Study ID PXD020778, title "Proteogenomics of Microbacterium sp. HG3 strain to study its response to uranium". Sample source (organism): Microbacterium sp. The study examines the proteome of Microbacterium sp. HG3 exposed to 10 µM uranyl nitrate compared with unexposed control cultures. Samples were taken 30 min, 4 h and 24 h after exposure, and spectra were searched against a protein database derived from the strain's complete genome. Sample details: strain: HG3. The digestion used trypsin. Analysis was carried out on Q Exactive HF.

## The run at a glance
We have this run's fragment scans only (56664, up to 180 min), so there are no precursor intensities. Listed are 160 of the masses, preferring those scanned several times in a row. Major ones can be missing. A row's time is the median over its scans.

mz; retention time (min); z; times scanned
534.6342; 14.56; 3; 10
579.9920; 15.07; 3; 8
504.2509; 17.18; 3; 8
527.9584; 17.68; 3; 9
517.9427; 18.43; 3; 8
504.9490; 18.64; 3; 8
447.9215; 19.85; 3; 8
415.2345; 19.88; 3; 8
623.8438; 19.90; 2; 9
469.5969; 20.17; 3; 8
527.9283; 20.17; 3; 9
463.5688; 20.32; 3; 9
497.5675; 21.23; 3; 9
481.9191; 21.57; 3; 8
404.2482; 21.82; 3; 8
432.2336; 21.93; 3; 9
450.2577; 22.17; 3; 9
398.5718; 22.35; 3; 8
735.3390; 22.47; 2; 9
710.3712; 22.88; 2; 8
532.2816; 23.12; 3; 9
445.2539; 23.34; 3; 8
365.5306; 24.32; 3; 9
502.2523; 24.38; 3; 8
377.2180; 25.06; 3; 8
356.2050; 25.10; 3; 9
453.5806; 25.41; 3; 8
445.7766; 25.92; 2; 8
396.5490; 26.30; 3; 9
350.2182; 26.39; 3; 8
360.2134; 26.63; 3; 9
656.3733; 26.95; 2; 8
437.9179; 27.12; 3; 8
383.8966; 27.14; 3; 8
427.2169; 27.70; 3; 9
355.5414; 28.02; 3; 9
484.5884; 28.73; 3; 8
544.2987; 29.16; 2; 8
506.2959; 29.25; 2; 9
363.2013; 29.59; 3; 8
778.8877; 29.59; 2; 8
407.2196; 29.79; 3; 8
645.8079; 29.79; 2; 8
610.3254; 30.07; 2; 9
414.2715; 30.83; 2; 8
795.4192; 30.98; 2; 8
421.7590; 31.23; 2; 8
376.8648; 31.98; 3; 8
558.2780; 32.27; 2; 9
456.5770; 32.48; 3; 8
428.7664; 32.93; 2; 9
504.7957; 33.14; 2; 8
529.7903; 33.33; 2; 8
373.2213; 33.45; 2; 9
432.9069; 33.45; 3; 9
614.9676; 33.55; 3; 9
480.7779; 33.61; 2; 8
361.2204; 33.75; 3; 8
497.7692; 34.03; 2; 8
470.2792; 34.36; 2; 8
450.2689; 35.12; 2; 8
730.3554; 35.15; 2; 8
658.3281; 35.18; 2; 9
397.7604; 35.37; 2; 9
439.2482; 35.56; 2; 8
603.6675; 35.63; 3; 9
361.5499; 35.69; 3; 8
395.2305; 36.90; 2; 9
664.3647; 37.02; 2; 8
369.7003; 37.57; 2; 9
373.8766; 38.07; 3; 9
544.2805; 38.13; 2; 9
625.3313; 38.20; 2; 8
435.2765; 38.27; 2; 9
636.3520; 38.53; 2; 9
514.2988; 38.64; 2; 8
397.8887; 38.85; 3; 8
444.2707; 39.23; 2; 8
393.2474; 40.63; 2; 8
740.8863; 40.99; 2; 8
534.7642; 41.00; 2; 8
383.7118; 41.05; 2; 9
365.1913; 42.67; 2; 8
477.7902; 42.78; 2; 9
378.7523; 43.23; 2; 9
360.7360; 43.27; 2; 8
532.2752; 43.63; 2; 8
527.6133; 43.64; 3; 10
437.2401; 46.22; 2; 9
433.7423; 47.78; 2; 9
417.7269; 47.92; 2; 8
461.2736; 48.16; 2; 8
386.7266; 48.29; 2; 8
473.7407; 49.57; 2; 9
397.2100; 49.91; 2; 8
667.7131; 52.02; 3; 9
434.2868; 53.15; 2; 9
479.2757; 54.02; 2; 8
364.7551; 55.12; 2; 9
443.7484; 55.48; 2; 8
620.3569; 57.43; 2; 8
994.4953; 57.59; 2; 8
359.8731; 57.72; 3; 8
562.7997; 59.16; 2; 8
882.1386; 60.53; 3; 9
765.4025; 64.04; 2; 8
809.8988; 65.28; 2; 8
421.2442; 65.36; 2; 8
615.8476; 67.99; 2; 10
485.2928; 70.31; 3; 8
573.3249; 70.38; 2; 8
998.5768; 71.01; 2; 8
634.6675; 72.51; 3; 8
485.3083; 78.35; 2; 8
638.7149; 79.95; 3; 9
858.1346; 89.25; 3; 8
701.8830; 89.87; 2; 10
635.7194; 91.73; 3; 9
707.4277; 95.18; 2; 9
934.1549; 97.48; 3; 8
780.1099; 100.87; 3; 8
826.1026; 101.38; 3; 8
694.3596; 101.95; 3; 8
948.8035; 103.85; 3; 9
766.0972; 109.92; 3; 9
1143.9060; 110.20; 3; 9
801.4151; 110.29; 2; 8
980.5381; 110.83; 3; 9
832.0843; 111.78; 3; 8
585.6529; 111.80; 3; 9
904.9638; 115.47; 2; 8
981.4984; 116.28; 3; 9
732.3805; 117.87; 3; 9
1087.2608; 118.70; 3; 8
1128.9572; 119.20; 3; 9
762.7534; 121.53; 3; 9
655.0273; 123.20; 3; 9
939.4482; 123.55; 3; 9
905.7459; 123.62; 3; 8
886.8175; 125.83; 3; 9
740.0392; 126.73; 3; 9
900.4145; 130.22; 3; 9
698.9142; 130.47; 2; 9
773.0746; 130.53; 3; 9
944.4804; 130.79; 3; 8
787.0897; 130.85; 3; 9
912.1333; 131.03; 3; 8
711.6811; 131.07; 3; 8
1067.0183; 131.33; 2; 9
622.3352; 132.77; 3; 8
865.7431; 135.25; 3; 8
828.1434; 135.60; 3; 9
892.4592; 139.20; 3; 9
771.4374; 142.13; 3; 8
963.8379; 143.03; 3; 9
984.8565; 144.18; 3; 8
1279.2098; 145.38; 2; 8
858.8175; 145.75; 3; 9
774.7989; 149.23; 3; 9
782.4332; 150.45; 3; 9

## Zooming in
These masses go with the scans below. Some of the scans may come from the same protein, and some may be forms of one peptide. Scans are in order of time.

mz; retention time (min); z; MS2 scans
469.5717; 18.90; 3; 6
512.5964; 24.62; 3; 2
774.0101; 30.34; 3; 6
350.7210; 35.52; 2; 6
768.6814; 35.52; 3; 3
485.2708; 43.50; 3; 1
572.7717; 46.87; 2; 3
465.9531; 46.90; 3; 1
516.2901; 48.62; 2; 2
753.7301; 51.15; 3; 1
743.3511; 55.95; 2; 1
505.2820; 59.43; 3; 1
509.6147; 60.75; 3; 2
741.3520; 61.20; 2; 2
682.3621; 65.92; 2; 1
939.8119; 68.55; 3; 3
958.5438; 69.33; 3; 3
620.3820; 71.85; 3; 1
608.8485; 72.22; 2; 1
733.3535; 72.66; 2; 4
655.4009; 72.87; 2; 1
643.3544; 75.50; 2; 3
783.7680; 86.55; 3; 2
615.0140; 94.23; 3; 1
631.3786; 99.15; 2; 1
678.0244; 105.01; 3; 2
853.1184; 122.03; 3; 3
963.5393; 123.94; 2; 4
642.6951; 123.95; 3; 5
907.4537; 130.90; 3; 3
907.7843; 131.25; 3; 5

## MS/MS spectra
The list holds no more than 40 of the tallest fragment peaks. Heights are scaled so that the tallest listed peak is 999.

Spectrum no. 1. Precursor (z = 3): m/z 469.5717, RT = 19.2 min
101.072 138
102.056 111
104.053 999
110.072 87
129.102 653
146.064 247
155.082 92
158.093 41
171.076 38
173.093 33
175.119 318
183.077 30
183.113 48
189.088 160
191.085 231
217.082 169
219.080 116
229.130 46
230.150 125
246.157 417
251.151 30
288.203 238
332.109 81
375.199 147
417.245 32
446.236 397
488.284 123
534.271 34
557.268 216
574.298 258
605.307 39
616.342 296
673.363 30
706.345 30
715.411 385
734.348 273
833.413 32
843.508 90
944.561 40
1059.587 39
Rank 1: GPEHLAEVQAEAR
How sure: probable
What each peak is:
101.072 138 imm. Q
102.056 111 imm. E
104.053 999 ?
110.072 87 imm. H
129.102 653 ?
146.064 247 ?
155.082 92 b2
158.093 41 y1-NH3
171.076 38 ?
173.093 33 ?
175.119 318 y1
183.077 30 ?
183.113 48 ?
189.088 160 ?
191.085 231 ?
217.082 169 ?
219.080 116 ?
229.130 46 y2-NH3
230.150 125 ?
246.157 417 y2
251.151 30 ?
288.203 238 ?
332.109 81 ?
375.199 147 y3
417.245 32 ?
446.236 397 y4
488.284 123 ?
534.271 34 b5
557.268 216 y5-NH3
574.298 258 y5
605.307 39 b6
616.342 296 ?
673.363 30 y6
706.345 30 ?
715.411 385 ?
734.348 273 b7
833.413 32 b8
843.508 90 ?
944.561 40 ?
1059.587 39 ?

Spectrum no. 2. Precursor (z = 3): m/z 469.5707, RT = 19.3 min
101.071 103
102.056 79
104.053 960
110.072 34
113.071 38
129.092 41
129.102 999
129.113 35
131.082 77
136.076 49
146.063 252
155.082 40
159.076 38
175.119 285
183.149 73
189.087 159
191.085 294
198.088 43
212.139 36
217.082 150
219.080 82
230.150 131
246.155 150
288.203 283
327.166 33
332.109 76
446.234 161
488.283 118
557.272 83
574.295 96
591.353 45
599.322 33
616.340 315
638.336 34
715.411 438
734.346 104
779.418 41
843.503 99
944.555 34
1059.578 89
Rank 1: MSEDTKVQAELR
How sure: secure
What each peak is:
101.071 103 imm. Q
102.056 79 imm. E
104.053 960 imm. M
110.072 34 ?
113.071 38 ?
129.092 41 ?
129.102 999 ?
129.113 35 imm. R
131.082 77 ?
136.076 49 ?
146.063 252 ?
155.082 40 ?
159.076 38 ?
175.119 285 y1
183.149 73 ?
189.087 159 int SE-CO
191.085 294 a2
198.088 43 ?
212.139 36 int TK-H2O
217.082 150 int SE
219.080 82 b2
230.150 131 int TK
246.155 150 ?
288.203 283 y2
327.166 33 ?
332.109 76 int SED
446.234 161 ?
488.283 118 y4
557.272 83 ?
574.295 96 ?
591.353 45 ?
599.322 33 y5-NH3
616.340 315 y5
638.336 34 y11++
715.411 438 y6
734.346 104 ?
779.418 41 ?
843.503 99 y7
944.555 34 y8
1059.578 89 y9

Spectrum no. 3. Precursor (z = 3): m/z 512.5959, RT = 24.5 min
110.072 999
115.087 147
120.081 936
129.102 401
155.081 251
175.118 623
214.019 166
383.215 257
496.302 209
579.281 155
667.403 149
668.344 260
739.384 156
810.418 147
Rank 1: TSHPGVFAAGDLAHR
How sure: secure
What each peak is:
110.072 999 imm. H
115.087 147 ?
120.081 936 imm. F
129.102 401 ?
155.081 251 int PG
175.118 623 y1
214.019 166 ?
383.215 257 y3
496.302 209 y4
579.281 155 b6
667.403 149 ?
668.344 260 y6
739.384 156 y7
810.418 147 y8

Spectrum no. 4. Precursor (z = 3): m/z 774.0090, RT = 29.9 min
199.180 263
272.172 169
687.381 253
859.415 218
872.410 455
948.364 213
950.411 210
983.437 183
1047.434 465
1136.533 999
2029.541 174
Rank 1: DGEM[Oxidation]VRDEVHGGYGDTSNIPR
How sure: probable
What each peak is:
199.180 263 ?
272.172 169 y2
687.381 253 y6
859.415 218 y8
872.410 455 ?
948.364 213 b8
950.411 210 ?
983.437 183 b9-CH4SO
1047.434 465 b9
1136.533 999 y11
2029.541 174 ?

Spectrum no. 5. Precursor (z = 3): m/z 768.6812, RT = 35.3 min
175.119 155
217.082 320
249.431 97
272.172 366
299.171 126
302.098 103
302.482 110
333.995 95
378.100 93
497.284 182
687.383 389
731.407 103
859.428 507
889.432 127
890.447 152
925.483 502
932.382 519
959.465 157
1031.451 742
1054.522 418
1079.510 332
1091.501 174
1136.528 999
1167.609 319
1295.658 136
Compared with scan 4, the neutral mass is about 15.98 Da lighter. Recurring here: scan 4's y2, y6, y8 and y11. Shifted by that mass: that scan's b8 to 932.382, b9 to 1031.451.
Rank 1: DGEMVRDEVHGGYGDTSNIPR
How sure: probable
What each peak is:
175.119 155 y1
217.082 320 int DT
249.431 97 ?
272.172 366 y2
299.171 126 ?
302.098 103 b3
302.482 110 ?
333.995 95 ?
378.100 93 ?
497.284 182 ?
687.383 389 y6
731.407 103 ?
859.428 507 y8
889.432 127 ?
890.447 152 ?
925.483 502 ?
932.382 519 b8
959.465 157 ?
1031.451 742 b9
1054.522 418 ?
1079.510 332 y10
1091.501 174 ?
1136.528 999 y11
1167.609 319 ?
1295.658 136 ?

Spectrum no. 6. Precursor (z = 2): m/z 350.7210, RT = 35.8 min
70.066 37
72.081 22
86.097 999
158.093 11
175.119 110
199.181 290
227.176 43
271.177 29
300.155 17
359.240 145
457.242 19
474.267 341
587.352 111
Rank 1: unassigned

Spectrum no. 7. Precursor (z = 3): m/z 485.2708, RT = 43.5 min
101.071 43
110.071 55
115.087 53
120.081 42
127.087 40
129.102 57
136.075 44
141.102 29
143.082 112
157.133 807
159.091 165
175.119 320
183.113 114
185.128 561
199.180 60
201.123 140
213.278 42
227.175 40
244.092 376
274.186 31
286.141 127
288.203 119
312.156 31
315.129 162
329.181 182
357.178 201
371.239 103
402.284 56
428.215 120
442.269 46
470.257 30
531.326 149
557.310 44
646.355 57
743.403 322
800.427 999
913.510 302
Rank 1: IAAGDLLGPDEKVR
How sure: secure
What each peak is:
101.071 43 ?
110.071 55 ?
115.087 53 int AA-CO
120.081 42 ?
127.087 40 ?
129.102 57 ?
136.075 44 ?
141.102 29 ?
143.082 112 int AA
157.133 807 a2
159.091 165 ?
175.119 320 y1
183.113 114 ?
185.128 561 b2
199.180 60 int LL-CO
201.123 140 ?
213.278 42 ?
227.175 40 int LL
244.092 376 int AGD
274.186 31 y2
286.141 127 int GDL
288.203 119 ?
312.156 31 ?
315.129 162 int AAGD
329.181 182 ?
357.178 201 int AGDL
371.239 103 ?
402.284 56 y3
428.215 120 b5
442.269 46 ?
470.257 30 ?
531.326 149 y4
557.310 44 ?
646.355 57 y5
743.403 322 y6
800.427 999 y7
913.510 302 y8

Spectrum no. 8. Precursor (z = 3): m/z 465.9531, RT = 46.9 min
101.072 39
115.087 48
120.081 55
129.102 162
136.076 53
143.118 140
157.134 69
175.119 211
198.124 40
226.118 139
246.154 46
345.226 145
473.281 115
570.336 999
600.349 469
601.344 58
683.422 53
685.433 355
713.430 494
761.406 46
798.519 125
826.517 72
Rank 1: RLTATGILPQVAR
How sure: secure
What each peak is:
101.072 39 imm. Q
115.087 48 ?
120.081 55 ?
129.102 162 ?
136.076 53 ?
143.118 140 ?
157.134 69 ?
175.119 211 y1
198.124 40 int PQ-CO
226.118 139 int PQ
246.154 46 y2
345.226 145 y3
473.281 115 y4
570.336 999 y5
600.349 469 b6
601.344 58 ?
683.422 53 y6
685.433 355 a7
713.430 494 b7
761.406 46 ?
798.519 125 a8
826.517 72 b8

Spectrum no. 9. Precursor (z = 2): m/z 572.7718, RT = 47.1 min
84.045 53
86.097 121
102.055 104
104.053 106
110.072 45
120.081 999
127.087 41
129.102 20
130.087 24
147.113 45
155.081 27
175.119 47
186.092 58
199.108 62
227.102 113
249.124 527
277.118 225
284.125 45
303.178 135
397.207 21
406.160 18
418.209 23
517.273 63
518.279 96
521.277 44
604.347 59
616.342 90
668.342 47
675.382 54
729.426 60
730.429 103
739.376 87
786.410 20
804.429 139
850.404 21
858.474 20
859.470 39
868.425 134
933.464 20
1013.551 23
Rank 1: FEEAFNM[Oxidation]LK
How sure: secure
What each peak is:
84.045 53 imm. E-H2O
86.097 121 imm. L/I
102.055 104 imm. E
104.053 106 imm. M
110.072 45 ?
120.081 999 imm. F
127.087 41 ?
129.102 20 y1-H2O
130.087 24 y1-NH3
147.113 45 y1
155.081 27 ?
175.119 47 ?
186.092 58 ?
199.108 62 ?
227.102 113 ?
249.124 527 a2
277.118 225 b2
284.125 45 ?
303.178 135 ?
397.207 21 ?
406.160 18 b3
418.209 23 ?
517.273 63 ?
518.279 96 ?
521.277 44 y4
604.347 59 y5-CH4SO
616.342 90 ?
668.342 47 y5
675.382 54 y6-CH4SO
729.426 60 ?
730.429 103 ?
739.376 87 y6
786.410 20 ?
804.429 139 y7-CH4SO
850.404 21 y7-H2O
858.474 20 ?
859.470 39 ?
868.425 134 y7
933.464 20 y8-CH4SO
1013.551 23 ?
Looks chimeric with: MGPELVVDGAR, 2+, precursor 572.29. Ions: y1 175.119, y3 303.178, y5 517.273, y6 616.342, y7 729.426

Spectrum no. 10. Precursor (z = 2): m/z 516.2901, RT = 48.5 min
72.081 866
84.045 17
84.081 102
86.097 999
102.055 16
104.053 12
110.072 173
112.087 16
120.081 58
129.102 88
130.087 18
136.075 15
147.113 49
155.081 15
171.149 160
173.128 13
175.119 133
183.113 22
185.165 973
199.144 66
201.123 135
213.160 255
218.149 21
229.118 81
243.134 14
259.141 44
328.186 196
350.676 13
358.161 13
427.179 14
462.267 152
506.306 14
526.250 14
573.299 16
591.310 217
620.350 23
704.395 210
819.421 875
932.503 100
Rank 1: VIDIESVTR
How sure: secure
What each peak is:
72.081 866 imm. V
84.045 17 imm. E-H2O
84.081 102 ?
86.097 999 imm. L/I
102.055 16 imm. E
104.053 12 ?
110.072 173 ?
112.087 16 imm. R-NH3
120.081 58 ?
129.102 88 ?
130.087 18 ?
136.075 15 ?
147.113 49 ?
155.081 15 ?
171.149 160 ?
173.128 13 int VT-CO
175.119 133 y1
183.113 22 int VT-H2O
185.165 973 a2
199.144 66 ?
201.123 135 int VT
213.160 255 b2
218.149 21 ?
229.118 81 int ID
243.134 14 int IE
259.141 44 y2-NH3
328.186 196 b3
350.676 13 ?
358.161 13 int DIE
427.179 14 ?
462.267 152 y4
506.306 14 ?
526.250 14 ?
573.299 16 y5-H2O
591.310 217 y5
620.350 23 ?
704.395 210 y6
819.421 875 y7
932.503 100 y8

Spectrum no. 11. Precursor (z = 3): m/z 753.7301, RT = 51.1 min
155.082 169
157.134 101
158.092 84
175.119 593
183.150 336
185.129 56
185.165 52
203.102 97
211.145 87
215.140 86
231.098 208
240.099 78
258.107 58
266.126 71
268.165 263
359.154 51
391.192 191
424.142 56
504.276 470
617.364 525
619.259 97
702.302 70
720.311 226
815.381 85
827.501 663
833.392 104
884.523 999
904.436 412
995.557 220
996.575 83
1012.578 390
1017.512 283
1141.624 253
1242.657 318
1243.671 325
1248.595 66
Rank 1: GAHSEHTIAITEQGPIILTDR
How sure: secure
What each peak is:
155.082 169 int GP
157.134 101 int IA-CO
158.092 84 y1-NH3
175.119 593 y1
183.150 336 int PI-CO
185.129 56 int IA
185.165 52 ?
203.102 97 int TE-CO
211.145 87 int PI
215.140 86 int TI
231.098 208 int TE
240.099 78 int EQ-H2O
258.107 58 int EQ
266.126 71 b3
268.165 263 int GPI
359.154 51 int TEQ
391.192 191 y3
424.142 56 ?
504.276 470 y4
617.364 525 y5
619.259 97 b6
702.302 70 b7-H2O
720.311 226 b7
815.381 85 b8-H2O
827.501 663 y7
833.392 104 b8
884.523 999 y8
904.436 412 b9
995.557 220 y9-NH3
996.575 83 ?
1012.578 390 y9
1017.512 283 b10
1141.624 253 y10
1242.657 318 y11
1243.671 325 ?
1248.595 66 ?

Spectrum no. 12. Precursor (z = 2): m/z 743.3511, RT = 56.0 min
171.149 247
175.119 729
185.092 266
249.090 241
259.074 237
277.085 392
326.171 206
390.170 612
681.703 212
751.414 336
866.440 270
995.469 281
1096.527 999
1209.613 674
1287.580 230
Rank 1: M[Oxidation]ELTEDTW[Trp->Kynurenin]SVVR
How sure: probable
What each peak is:
171.149 247 ?
175.119 729 y1
185.092 266 ?
249.090 241 a2
259.074 237 b2-H2O
277.085 392 b2
326.171 206 b3-CH4SO
390.170 612 b3
681.703 212 ?
751.414 336 y6
866.440 270 y7
995.469 281 y8
1096.527 999 y9
1209.613 674 y10
1287.580 230 ?

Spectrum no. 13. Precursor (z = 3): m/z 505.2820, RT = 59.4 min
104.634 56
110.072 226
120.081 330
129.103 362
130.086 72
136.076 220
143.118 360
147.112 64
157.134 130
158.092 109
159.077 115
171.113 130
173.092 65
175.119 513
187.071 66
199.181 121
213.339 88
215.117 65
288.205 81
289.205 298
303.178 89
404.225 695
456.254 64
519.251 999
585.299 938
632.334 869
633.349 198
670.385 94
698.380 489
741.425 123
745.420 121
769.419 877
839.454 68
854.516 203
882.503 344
Rank 1: REGIEIAIIDTAGR
How sure: secure
What each peak is:
104.634 56 ?
110.072 226 ?
120.081 330 ?
129.103 362 ?
130.086 72 ?
136.076 220 ?
143.118 360 int GI-CO
147.112 64 ?
157.134 130 ?
158.092 109 y1-NH3
159.077 115 int EG-CO
171.113 130 int GI
173.092 65 int TA
175.119 513 y1
187.071 66 int EG
199.181 121 ?
213.339 88 ?
215.117 65 ?
288.205 81 ?
289.205 298 ?
303.178 89 y3
404.225 695 y4
456.254 64 b4
519.251 999 y5
585.299 938 b5
632.334 869 y6
633.349 198 ?
670.385 94 a6
698.380 489 b6
741.425 123 a7
745.420 121 y7
769.419 877 b7
839.454 68 ?
854.516 203 ?
882.503 344 b8

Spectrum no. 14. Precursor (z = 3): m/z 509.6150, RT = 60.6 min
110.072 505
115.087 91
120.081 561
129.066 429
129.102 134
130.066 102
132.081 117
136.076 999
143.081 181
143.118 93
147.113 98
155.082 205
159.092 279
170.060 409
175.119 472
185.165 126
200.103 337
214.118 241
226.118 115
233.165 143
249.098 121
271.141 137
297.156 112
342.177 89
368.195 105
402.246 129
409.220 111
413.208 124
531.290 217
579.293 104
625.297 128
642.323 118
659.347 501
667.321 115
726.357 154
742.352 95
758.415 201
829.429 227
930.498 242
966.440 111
Rank 1: GAAAAAALTAVQEVQR
How sure: secure
What each peak is:
110.072 505 ?
115.087 91 ?
120.081 561 ?
129.066 429 b2
129.102 134 ?
130.066 102 ?
132.081 117 ?
136.076 999 ?
143.081 181 ?
143.118 93 ?
147.113 98 ?
155.082 205 ?
159.092 279 ?
170.060 409 ?
175.119 472 y1
185.165 126 ?
200.103 337 b3
214.118 241 int AAA
226.118 115 ?
233.165 143 ?
249.098 121 ?
271.141 137 b4
297.156 112 ?
342.177 89 b5
368.195 105 ?
402.246 129 y3
409.220 111 ?
413.208 124 ?
531.290 217 y4
579.293 104 ?
625.297 128 ?
642.323 118 y5-NH3
659.347 501 y5
667.321 115 ?
726.357 154 ?
742.352 95 ?
758.415 201 y6
829.429 227 ?
930.498 242 y8
966.440 111 ?

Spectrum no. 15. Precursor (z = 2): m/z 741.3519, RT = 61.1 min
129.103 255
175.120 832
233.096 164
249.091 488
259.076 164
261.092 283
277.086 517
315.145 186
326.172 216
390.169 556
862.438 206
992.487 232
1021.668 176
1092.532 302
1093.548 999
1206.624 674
Relative to scan 12, this peptide measures about 4.00 Da lighter. Recurring here: that scan's b2, b3 and y1. Shifted by that mass: scan 12's y7 to 862.438, y9 to 1092.532.
Rank 1: M[Oxidation]ELTEDTWSVVR
How sure: probable
What each peak is:
129.103 255 ?
175.120 832 y1
233.096 164 ?
249.091 488 a2
259.076 164 b2-H2O
261.092 283 ?
277.086 517 b2
315.145 186 ?
326.172 216 b3-CH4SO
390.169 556 b3
862.438 206 y7
992.487 232 ?
1021.668 176 ?
1092.532 302 y9
1093.548 999 ?
1206.624 674 ?

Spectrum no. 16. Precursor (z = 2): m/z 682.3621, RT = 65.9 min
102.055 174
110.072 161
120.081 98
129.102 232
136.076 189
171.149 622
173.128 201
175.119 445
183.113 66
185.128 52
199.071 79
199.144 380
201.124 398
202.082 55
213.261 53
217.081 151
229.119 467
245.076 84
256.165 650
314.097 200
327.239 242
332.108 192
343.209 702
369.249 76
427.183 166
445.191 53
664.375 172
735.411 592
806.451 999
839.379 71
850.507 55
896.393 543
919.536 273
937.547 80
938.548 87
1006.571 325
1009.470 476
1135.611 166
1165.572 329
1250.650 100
Rank 1: LDESLAANYVIR
How sure: secure
What each peak is:
102.055 174 imm. E
110.072 161 ?
120.081 98 ?
129.102 232 ?
136.076 189 imm. Y
171.149 622 ?
173.128 201 ?
175.119 445 y1
183.113 66 ?
185.128 52 int LA
199.071 79 int ES-H2O
199.144 380 ?
201.124 398 a2
202.082 55 ?
213.261 53 ?
217.081 151 int ES
229.119 467 b2
245.076 84 int DE
256.165 650 int LAA
314.097 200 int DES-H2O
327.239 242 ?
332.108 192 int DES
343.209 702 ?
369.249 76 ?
427.183 166 b4-H2O
445.191 53 b4
664.375 172 y5
735.411 592 y6
806.451 999 y7
839.379 71 ?
850.507 55 ?
896.393 543 ?
919.536 273 y8
937.547 80 ?
938.548 87 ?
1006.571 325 y9
1009.470 476 ?
1135.611 166 y10
1165.572 329 ?
1250.650 100 y11

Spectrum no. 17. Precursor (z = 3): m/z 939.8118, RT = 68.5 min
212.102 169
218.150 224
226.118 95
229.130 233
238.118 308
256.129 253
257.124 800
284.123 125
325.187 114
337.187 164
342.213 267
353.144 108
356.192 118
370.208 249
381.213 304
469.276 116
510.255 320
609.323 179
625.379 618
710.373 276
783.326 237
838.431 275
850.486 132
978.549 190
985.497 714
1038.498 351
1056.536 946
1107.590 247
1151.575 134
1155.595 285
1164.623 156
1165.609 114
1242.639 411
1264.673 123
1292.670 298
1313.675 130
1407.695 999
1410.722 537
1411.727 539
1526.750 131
Rank 1: GGAAIVRPQQEGQDPASVAFQTVEYAK
How sure: secure
What each peak is:
212.102 169 ?
218.150 224 y2
226.118 95 int PQ
229.130 233 a4
238.118 308 int PAS-H2O
256.129 253 int PAS
257.124 800 b4
284.123 125 int DPA
325.187 114 ?
337.187 164 ?
342.213 267 a5
353.144 108 ?
356.192 118 ?
370.208 249 b5
381.213 304 y3
469.276 116 b6
510.255 320 y4
609.323 179 y5
625.379 618 b7
710.373 276 y6
783.326 237 ?
838.431 275 y7
850.486 132 b9
978.549 190 b10
985.497 714 y8
1038.498 351 ?
1056.536 946 y9
1107.590 247 b11
1151.575 134 ?
1155.595 285 y10
1164.623 156 b12
1165.609 114 ?
1242.639 411 y11
1264.673 123 a13
1292.670 298 b13
1313.675 130 y12
1407.695 999 b14
1410.722 537 y13
1411.727 539 y13 M+1
1526.750 131 ?

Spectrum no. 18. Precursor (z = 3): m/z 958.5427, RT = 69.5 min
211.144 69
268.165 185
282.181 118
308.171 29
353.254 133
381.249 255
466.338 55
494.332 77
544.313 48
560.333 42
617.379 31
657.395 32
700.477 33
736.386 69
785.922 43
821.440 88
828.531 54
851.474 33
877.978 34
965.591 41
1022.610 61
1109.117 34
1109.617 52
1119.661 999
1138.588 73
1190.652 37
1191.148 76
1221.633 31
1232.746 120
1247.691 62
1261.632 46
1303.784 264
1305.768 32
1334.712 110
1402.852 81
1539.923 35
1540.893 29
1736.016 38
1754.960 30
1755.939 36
Rank 1: IPAVIYGHGTEPVHVALPGHQVSLIIR
How sure: uncertain
Lower-ranked matches: IPAVIYGHGTEPVHVALPGHQVSLILR - uncertain
I/L variants: identical fragment masses.
What each peak is, assuming the first:
211.144 69 b2
268.165 185 int PAV
282.181 118 b3
308.171 29 int HVA
353.254 133 a4
381.249 255 b4
466.338 55 a5
494.332 77 b5
544.313 48 int PAVIY
560.333 42 y10++
617.379 31 int PVHVAL
657.395 32 b6
700.477 33 y6
736.386 69 b14++
785.922 43 b15++
821.440 88 b16++
828.531 54 y7
851.474 33 b8
877.978 34 b17++
965.591 41 y8
1022.610 61 y9
1109.117 34 y21++
1109.617 52 y21++ M+1
1119.661 999 y10
1138.588 73 b11
1190.652 37 y22++
1191.148 76 y22++ M+1
1221.633 31 ?
1232.746 120 y11
1247.691 62 ?
1261.632 46 ?
1303.784 264 y12
1305.768 32 ?
1334.712 110 b13
1402.852 81 y13
1539.923 35 y14
1540.893 29 ?
1736.016 38 y16
1754.960 30 b17
1755.939 36 ?

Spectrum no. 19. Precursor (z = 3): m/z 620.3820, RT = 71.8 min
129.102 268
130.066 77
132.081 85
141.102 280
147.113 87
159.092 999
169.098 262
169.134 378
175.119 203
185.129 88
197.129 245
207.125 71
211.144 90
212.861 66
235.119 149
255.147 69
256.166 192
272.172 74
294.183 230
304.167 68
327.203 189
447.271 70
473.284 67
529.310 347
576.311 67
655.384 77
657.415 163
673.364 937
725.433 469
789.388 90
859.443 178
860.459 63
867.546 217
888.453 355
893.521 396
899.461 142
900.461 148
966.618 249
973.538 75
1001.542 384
Rank 1: VLPHPLPLVPAPVSAVPR
How sure: probable
What each peak is:
129.102 268 ?
130.066 77 ?
132.081 85 ?
141.102 280 ?
147.113 87 ?
159.092 999 ?
169.098 262 ?
169.134 378 ?
175.119 203 y1
185.129 88 ?
197.129 245 ?
207.125 71 ?
211.144 90 ?
212.861 66 ?
235.119 149 ?
255.147 69 y2-NH3
256.166 192 ?
272.172 74 y2
294.183 230 ?
304.167 68 ?
327.203 189 ?
447.271 70 b4
473.284 67 ?
529.310 347 y5
576.311 67 ?
655.384 77 ?
657.415 163 b6
673.364 937 ?
725.433 469 y7
789.388 90 ?
859.443 178 ?
860.459 63 ?
867.546 217 b8
888.453 355 ?
893.521 396 y9
899.461 142 ?
900.461 148 ?
966.618 249 b9
973.538 75 ?
1001.542 384 ?
Looks chimeric with: LADRFDAVIWPTATQR, 3+, precursor 620.66. Ions: b2 185.129, y5 576.311, y6 673.364, b7 789.388, y7 859.443, b8 888.453, b9 1001.542

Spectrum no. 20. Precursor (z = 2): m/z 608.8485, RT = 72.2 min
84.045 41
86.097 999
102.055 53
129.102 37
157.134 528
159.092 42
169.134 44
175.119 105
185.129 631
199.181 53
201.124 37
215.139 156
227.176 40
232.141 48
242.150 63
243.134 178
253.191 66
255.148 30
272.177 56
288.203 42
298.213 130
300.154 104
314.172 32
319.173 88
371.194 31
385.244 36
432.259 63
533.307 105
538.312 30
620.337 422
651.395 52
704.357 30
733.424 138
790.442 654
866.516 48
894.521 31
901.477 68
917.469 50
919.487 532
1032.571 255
Rank 1: ALLEGLSTLSGR
How sure: secure
What each peak is:
84.045 41 imm. E-H2O
86.097 999 imm. L/I
102.055 53 imm. E
129.102 37 ?
157.134 528 a2
159.092 42 ?
169.134 44 ?
175.119 105 y1
185.129 631 b2
199.181 53 int LL-CO
201.124 37 int LS
215.139 156 int TL
227.176 40 int LL
232.141 48 y2
242.150 63 ?
243.134 178 int LE
253.191 66 ?
255.148 30 ?
272.177 56 ?
288.203 42 ?
298.213 130 b3
300.154 104 int LEG
314.172 32 ?
319.173 88 y3
371.194 31 ?
385.244 36 ?
432.259 63 y4
533.307 105 y5
538.312 30 ?
620.337 422 y6
651.395 52 ?
704.357 30 ?
733.424 138 y7
790.442 654 y8
866.516 48 ?
894.521 31 ?
901.477 68 y9-H2O
917.469 50 ?
919.487 532 y9
1032.571 255 y10

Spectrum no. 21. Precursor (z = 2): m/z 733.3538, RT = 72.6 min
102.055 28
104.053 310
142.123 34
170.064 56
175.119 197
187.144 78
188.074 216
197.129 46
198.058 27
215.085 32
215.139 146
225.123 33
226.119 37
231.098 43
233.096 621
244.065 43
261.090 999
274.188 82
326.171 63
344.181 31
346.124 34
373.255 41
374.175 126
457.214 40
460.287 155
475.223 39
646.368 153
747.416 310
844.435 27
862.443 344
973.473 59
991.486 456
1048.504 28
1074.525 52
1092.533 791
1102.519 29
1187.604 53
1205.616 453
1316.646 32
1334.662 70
Against scan 15, the neutral mass is about 16.00 Da lighter. The peaks in common include scan 15's y1, y7 and y9. Shifted by that mass: scan 15's b2 to 261.090, b3 to 374.175.
Rank 1: MELTEDTWSVVR
How sure: secure
What each peak is:
102.055 28 imm. E
104.053 310 imm. M
142.123 34 ?
170.064 56 ?
175.119 197 y1
187.144 78 int LT-CO
188.074 216 ?
197.129 46 int LT-H2O
198.058 27 ?
215.085 32 ?
215.139 146 int LT
225.123 33 ?
226.119 37 ?
231.098 43 int TE
233.096 621 a2
244.065 43 ?
261.090 999 b2
274.188 82 y2
326.171 63 int ELT-H2O
344.181 31 int ELT
346.124 34 int TED
373.255 41 y3
374.175 126 b3
457.214 40 b4-H2O
460.287 155 y4
475.223 39 b4
646.368 153 y5
747.416 310 y6
844.435 27 y7-H2O
862.443 344 y7
973.473 59 y8-H2O
991.486 456 y8
1048.504 28 ?
1074.525 52 y9-H2O
1092.533 791 y9
1102.519 29 ?
1187.604 53 y10-H2O
1205.616 453 y10
1316.646 32 y11-H2O
1334.662 70 y11

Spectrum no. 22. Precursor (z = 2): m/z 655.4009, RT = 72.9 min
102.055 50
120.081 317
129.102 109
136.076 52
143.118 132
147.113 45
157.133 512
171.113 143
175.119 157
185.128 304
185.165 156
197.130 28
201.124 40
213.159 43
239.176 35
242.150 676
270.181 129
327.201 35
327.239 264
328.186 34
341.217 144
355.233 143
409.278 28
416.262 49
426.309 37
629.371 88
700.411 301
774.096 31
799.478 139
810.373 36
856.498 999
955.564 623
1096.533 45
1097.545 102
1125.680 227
Rank 1: AIGLVGVANVQLR
How sure: secure
What each peak is:
102.055 50 ?
120.081 317 ?
129.102 109 ?
136.076 52 ?
143.118 132 int IG-CO
147.113 45 ?
157.133 512 a2
171.113 143 int IG
175.119 157 y1
185.128 304 b2
185.165 156 int LV-CO
197.130 28 ?
201.124 40 ?
213.159 43 int LV
239.176 35 ?
242.150 676 b3
270.181 129 int GLV
327.201 35 int GLVG
327.239 264 a4
328.186 34 ?
341.217 144 int VQL
355.233 143 b4
409.278 28 ?
416.262 49 y3
426.309 37 ?
629.371 88 y5
700.411 301 y6
774.096 31 ?
799.478 139 y7
810.373 36 ?
856.498 999 y8
955.564 623 y9
1096.533 45 ?
1097.545 102 ?
1125.680 227 y11

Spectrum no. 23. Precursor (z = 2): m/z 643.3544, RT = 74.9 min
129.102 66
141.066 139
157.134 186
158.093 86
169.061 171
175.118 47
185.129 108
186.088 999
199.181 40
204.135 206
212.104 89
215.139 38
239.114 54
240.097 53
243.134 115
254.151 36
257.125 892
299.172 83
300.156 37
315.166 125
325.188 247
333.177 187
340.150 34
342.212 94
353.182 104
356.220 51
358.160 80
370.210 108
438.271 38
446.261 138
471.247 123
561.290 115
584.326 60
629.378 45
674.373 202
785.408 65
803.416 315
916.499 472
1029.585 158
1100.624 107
Rank 1: ANALLELDIEGK
How sure: secure
What each peak is:
129.102 66 y1-H2O
141.066 139 ?
157.134 186 int AL-CO
158.093 86 a2
169.061 171 b2-NH3
175.118 47 ?
185.129 108 int AL
186.088 999 b2
199.181 40 ?
204.135 206 y2
212.104 89 ?
215.139 38 int LE-CO
239.114 54 b3-H2O
240.097 53 b3-NH3
243.134 115 int LE
254.151 36 ?
257.125 892 b3
299.172 83 int NAL
300.156 37 int IEG
315.166 125 y3-H2O
325.188 247 ?
333.177 187 y3
340.150 34 int ELD-H2O
342.212 94 a4
353.182 104 b4-NH3
356.220 51 int LLE
358.160 80 int ELD
370.210 108 b4
438.271 38 ?
446.261 138 y4
471.247 123 int LELD
561.290 115 y5
584.326 60 ?
629.378 45 ?
674.373 202 y6
785.408 65 y7-H2O
803.416 315 y7
916.499 472 y8
1029.585 158 y9
1100.624 107 y10

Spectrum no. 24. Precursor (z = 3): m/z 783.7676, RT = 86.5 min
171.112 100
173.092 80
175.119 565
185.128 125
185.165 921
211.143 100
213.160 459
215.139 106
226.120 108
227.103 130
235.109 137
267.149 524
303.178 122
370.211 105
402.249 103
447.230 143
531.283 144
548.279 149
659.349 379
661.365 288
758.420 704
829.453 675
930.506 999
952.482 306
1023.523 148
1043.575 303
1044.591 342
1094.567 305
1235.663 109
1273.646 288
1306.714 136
Compared with scan 14, the neutral mass is about 822.46 Da heavier. Shared peaks include scan 14's y1, y3, y4, y5, y6 and y8.
Rank 1: LVPEEVRGAAAAAALTAVQEVQR
How sure: secure
What each peak is:
171.112 100 int AV
173.092 80 int TA
175.119 565 y1
185.128 125 ?
185.165 921 a2
211.143 100 ?
213.160 459 b2
215.139 106 int LT
226.120 108 ?
227.103 130 int PE
235.109 137 ?
267.149 524 ?
303.178 122 y2
370.211 105 ?
402.249 103 y3
447.230 143 ?
531.283 144 y4
548.279 149 ?
659.349 379 y5
661.365 288 ?
758.420 704 y6
829.453 675 y7
930.506 999 y8
952.482 306 ?
1023.523 148 ?
1043.575 303 y9
1044.591 342 ?
1094.567 305 ?
1235.663 109 b13
1273.646 288 ?
1306.714 136 b14
Looks chimeric with: ALGQVPQPGATATVEGLVLTGGASR, 3+, precursor 784.10. Ions: b2 185.128, b4 370.211, y5 447.230, y6 548.279, y7 661.365

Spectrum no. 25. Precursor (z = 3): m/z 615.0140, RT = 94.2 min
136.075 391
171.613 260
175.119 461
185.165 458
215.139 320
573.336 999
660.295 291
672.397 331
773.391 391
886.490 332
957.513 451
Rank 1: TRSDAELLALTVAVVER
How sure: probable
What each peak is:
136.075 391 ?
171.613 260 ?
175.119 461 y1
185.165 458 ?
215.139 320 int LT
573.336 999 y5
660.295 291 b6
672.397 331 y6
773.391 391 b7
886.490 332 ?
957.513 451 b9

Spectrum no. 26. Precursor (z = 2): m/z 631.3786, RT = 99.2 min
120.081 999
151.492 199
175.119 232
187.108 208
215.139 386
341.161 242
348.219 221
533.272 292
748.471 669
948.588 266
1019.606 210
Rank 1: ELATVSFLILR
How sure: probable
What each peak is:
120.081 999 imm. F
151.492 199 ?
175.119 232 y1
187.108 208 int VS
215.139 386 a2
341.161 242 ?
348.219 221 ?
533.272 292 ?
748.471 669 y6
948.588 266 y8
1019.606 210 y9

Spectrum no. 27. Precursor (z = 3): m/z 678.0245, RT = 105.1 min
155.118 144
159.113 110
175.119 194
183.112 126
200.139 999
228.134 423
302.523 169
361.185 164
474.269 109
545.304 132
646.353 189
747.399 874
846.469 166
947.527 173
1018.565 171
Rank 1: NLSAEVSVDVATVTTALGER
How sure: secure
What each peak is:
155.118 144 ?
159.113 110 ?
175.119 194 y1
183.112 126 ?
200.139 999 a2
228.134 423 b2
302.523 169 ?
361.185 164 y3
474.269 109 y4
545.304 132 y5
646.353 189 y6
747.399 874 y7
846.469 166 y8
947.527 173 y9
1018.565 171 y10

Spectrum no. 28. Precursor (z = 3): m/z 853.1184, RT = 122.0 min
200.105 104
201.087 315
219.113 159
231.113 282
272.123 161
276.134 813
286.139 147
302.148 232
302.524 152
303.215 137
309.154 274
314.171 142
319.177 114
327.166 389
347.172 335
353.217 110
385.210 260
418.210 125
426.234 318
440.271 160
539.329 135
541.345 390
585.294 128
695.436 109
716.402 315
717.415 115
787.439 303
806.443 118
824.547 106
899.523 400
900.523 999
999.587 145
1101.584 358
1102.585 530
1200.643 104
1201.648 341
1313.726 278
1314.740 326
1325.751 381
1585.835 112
Rank 1: GAFAAELAELGDVLVSDGFGVVHRK
How sure: probable
What each peak is:
200.105 104 ?
201.087 315 ?
219.113 159 ?
231.113 282 ?
272.123 161 int AAE
276.134 813 b3
286.139 147 int LGD
302.148 232 ?
302.524 152 ?
303.215 137 y2
309.154 274 ?
314.171 142 int AEL
319.177 114 a4
327.166 389 ?
347.172 335 b4
353.217 110 ?
385.210 260 int AAEL
418.210 125 b5
426.234 318 ?
440.271 160 y3
539.329 135 ?
541.345 390 ?
585.294 128 ?
695.436 109 y6
716.402 315 ?
717.415 115 ?
787.439 303 ?
806.443 118 ?
824.547 106 ?
899.523 400 y8
900.523 999 ?
999.587 145 ?
1101.584 358 y10
1102.585 530 ?
1200.643 104 y11
1201.648 341 ?
1313.726 278 y12
1314.740 326 y12 M+1
1325.751 381 ?
1585.835 112 ?

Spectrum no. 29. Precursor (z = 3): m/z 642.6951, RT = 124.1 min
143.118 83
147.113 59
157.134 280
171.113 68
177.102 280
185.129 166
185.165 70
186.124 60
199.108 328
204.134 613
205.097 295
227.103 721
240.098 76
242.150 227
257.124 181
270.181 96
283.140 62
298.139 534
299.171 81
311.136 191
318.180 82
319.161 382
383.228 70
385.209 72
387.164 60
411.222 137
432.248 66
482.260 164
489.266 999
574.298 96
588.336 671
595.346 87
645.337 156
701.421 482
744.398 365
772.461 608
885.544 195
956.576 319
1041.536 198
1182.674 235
Rank 1: GFIQQAVPEALALVGLDGK
How sure: secure
What each peak is:
143.118 83 int AV-CO
147.113 59 y1
157.134 280 int AL-CO
171.113 68 int AV
177.102 280 a2
185.129 166 int AL
185.165 70 ?
186.124 60 y2-H2O
199.108 328 int PE-CO
204.134 613 y2
205.097 295 b2
227.103 721 int PE
240.098 76 ?
242.150 227 int IQ
257.124 181 int QQ
270.181 96 int LVG
283.140 62 ?
298.139 534 int PEA
299.171 81 int QAV
311.136 191 ?
318.180 82 b3
319.161 382 y3
383.228 70 ?
385.209 72 int EALA
387.164 60 ?
411.222 137 int PEAL
432.248 66 y4
482.260 164 int PEALA
489.266 999 y5
574.298 96 b5
588.336 671 y6
595.346 87 int PEALAL
645.337 156 b6
701.421 482 y7
744.398 365 b7
772.461 608 y8
885.544 195 y9
956.576 319 y10
1041.536 198 b10
1182.674 235 y12

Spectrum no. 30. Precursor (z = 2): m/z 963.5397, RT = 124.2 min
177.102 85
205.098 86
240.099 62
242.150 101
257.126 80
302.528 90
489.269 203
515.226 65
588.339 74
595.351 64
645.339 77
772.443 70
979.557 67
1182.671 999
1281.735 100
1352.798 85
Same neutral mass as scan 29, at another charge and at about the same time. Recurring here: scan 29's b2, b6, y5, y6 and y12.
Rank 1: GFIQQAVPEALALVGLDGK
How sure: probable
What each peak is:
177.102 85 a2
205.098 86 b2
240.099 62 ?
242.150 101 int IQ
257.126 80 int QQ
302.528 90 ?
489.269 203 y5
515.226 65 ?
588.339 74 y6
595.351 64 int PEALAL
645.339 77 b6
772.443 70 y8
979.557 67 ?
1182.671 999 y12
1281.735 100 y13
1352.798 85 y14

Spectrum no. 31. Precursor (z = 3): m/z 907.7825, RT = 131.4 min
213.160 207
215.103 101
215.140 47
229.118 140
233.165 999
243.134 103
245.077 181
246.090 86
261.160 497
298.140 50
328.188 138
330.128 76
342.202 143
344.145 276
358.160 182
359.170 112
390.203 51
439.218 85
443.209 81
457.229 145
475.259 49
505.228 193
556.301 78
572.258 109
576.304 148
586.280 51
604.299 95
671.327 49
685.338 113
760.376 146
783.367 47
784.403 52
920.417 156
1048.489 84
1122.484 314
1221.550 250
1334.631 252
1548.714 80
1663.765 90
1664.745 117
Rank 1: FLEDVIVEIDDVLVSDHAGHQEEL
How sure: probable
What each peak is:
213.160 207 int VI
215.103 101 int DV
215.140 47 ?
229.118 140 int VE
233.165 999 a2
243.134 103 y2-H2O
245.077 181 int ED
246.090 86 ?
261.160 497 b2
298.140 50 ?
328.188 138 int DVI
330.128 76 int DDV
342.202 143 int IVE
344.145 276 int EDV
358.160 182 int LED
359.170 112 ?
390.203 51 b3
439.218 85 ?
443.209 81 ?
457.229 145 int LEDV
475.259 49 ?
505.228 193 b4
556.301 78 ?
572.258 109 ?
576.304 148 a5
586.280 51 b5-H2O
604.299 95 b5
671.327 49 ?
685.338 113 ?
760.376 146 ?
783.367 47 y7
784.403 52 ?
920.417 156 y8
1048.489 84 ?
1122.484 314 y10
1221.550 250 y11
1334.631 252 y12
1548.714 80 y14
1663.765 90 y15
1664.745 117 ?

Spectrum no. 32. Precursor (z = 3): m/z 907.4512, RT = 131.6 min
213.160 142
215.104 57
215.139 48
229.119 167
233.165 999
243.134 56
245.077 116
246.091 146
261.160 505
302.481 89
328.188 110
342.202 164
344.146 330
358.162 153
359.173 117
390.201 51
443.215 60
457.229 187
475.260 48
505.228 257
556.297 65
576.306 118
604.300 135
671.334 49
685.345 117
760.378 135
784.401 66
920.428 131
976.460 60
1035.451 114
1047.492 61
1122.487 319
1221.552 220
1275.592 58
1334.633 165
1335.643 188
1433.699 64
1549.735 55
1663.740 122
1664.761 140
Rank 1: FLEDVIVEINDVLVSDHAGHQEEL
How sure: probable
What each peak is:
213.160 142 int VI
215.104 57 int DV
215.139 48 ?
229.119 167 int VE
233.165 999 a2
243.134 56 y2-H2O
245.077 116 int ED
246.091 146 ?
261.160 505 b2
302.481 89 ?
328.188 110 int DVI
342.202 164 int IVE
344.146 330 int EDV
358.162 153 int LED
359.173 117 ?
390.201 51 b3
443.215 60 ?
457.229 187 int LEDV
475.260 48 ?
505.228 257 b4
556.297 65 ?
576.306 118 a5
604.300 135 b5
671.334 49 ?
685.345 117 ?
760.378 135 ?
784.401 66 ?
920.428 131 y8
976.460 60 ?
1035.451 114 y9
1047.492 61 ?
1122.487 319 y10
1221.552 220 y11
1275.592 58 ?
1334.633 165 y12
1335.643 188 y12 M+1
1433.699 64 y13
1549.735 55 ?
1663.740 122 ?
1664.761 140 ?

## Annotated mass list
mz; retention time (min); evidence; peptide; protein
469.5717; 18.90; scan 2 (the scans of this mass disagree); MSEDTKVQAELR; rplY
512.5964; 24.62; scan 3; TSHPGVFAAGDLAHR; -
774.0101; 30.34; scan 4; DGEM[Oxidation]VRDEVHGGYGDTSNIPR; ftsE
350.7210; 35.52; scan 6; unlabelled; -
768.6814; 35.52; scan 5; DGEMVRDEVHGGYGDTSNIPR; ftsE
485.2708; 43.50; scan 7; IAAGDLLGPDEKVR; Malate dehydrogenase (A0ACD4B7D2)
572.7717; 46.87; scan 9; FEEAFNM[Oxidation]LK; nusG
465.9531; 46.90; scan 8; RLTATGILPQVAR; -
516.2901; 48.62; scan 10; VIDIESVTR; DUF4097 domain-containing protein (A0AAD3X0Q0)
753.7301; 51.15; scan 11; GAHSEHTIAITEQGPIILTDR; -
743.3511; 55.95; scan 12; M[Oxidation]ELTEDTW[Trp->Kynurenin]SVVR; nusG
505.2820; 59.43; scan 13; REGIEIAIIDTAGR; ftsY
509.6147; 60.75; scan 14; GAAAAAALTAVQEVQR; ftsE
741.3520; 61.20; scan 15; M[Oxidation]ELTEDTWSVVR; nusG
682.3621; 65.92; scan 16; LDESLAANYVIR; DUF4097 domain-containing protein (A0AAD3X0Q0)
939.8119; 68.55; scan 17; GGAAIVRPQQEGQDPASVAFQTVEYAK; ftsY
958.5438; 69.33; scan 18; IPAVIYGHGTEPVHVALPGHQVSLIIR (I or L uncertain); rplY
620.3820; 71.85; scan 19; VLPHPLPLVPAPVSAVPR; -
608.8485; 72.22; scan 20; ALLEGLSTLSGR; -
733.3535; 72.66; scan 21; MELTEDTWSVVR; nusG
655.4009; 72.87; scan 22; AIGLVGVANVQLR; ATP-grasp domain-containing protein (A0AAD3ZYL4)
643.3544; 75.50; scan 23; ANALLELDIEGK; rplY
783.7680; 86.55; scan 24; LVPEEVRGAAAAAALTAVQEVQR; ftsE
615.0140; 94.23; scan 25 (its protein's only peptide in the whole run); TRSDAELLALTVAVVER; Aryldialkylphosphatase (A0AAD3X468) (rests on one peptide)
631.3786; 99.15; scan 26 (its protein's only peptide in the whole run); ELATVSFLILR; aspC (rests on one peptide)
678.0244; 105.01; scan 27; NLSAEVSVDVATVTTALGER; -
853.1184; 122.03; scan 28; GAFAAELAELGDVLVSDGFGVVHRK; -
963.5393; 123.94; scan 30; GFIQQAVPEALALVGLDGK; ftsE
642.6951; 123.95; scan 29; GFIQQAVPEALALVGLDGK; ftsE
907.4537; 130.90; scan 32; FLEDVIVEINDVLVSDHAGHQEEL; a variant or close relative of ATP-grasp domain-containing protein (A0AAD3ZYL4)
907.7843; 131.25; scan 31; FLEDVIVEIDDVLVSDHAGHQEEL; ATP-grasp domain-containing protein (A0AAD3ZYL4)

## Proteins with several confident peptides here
- Scans 2, 18 and 23: 3 peptides of Large ribosomal subunit protein bL25 (rplY, A0A4Y4B805, Microbacterium maritypicum). These scans cover residues 1-12, 29-55 and 57-68 of its 203 residues.
- Scans 4, 5, 14, 24, 29 and 30: 4 peptides of Cell division ATP-binding protein FtsE (ftsE, A0A4Y4B7T2, Microbacterium maritypicum). These scans cover residues 113-131 and 213-256 of its 364 residues.
- Scans 9, 12, 15 and 21: 2 peptides of Transcription termination/antitermination protein NusG (nusG, A0AAJ5SHC6, Microbacterium maritypicum). These scans cover residues 222-233 and 253-261 of its 347 residues.
- Scans 10 and 16: 2 peptides of DUF4097 domain-containing protein (F6W70_11815, A0AAD3X0Q0, Microbacterium maritypicum). These scans cover residues 14-22 and 206-217 of its 279 residues.
- Scans 13 and 17: 2 peptides of Signal recognition particle receptor FtsY (ftsY, A0A4Y4B6J2, Microbacterium maritypicum). These scans cover residues 144-184 of its 290 residues.
- Scans 22, 31 and 32: 3 peptides of ATP-grasp domain-containing protein (F6W70_14220, A0AAD3ZYL4, Microbacterium maritypicum) or of its close relatives.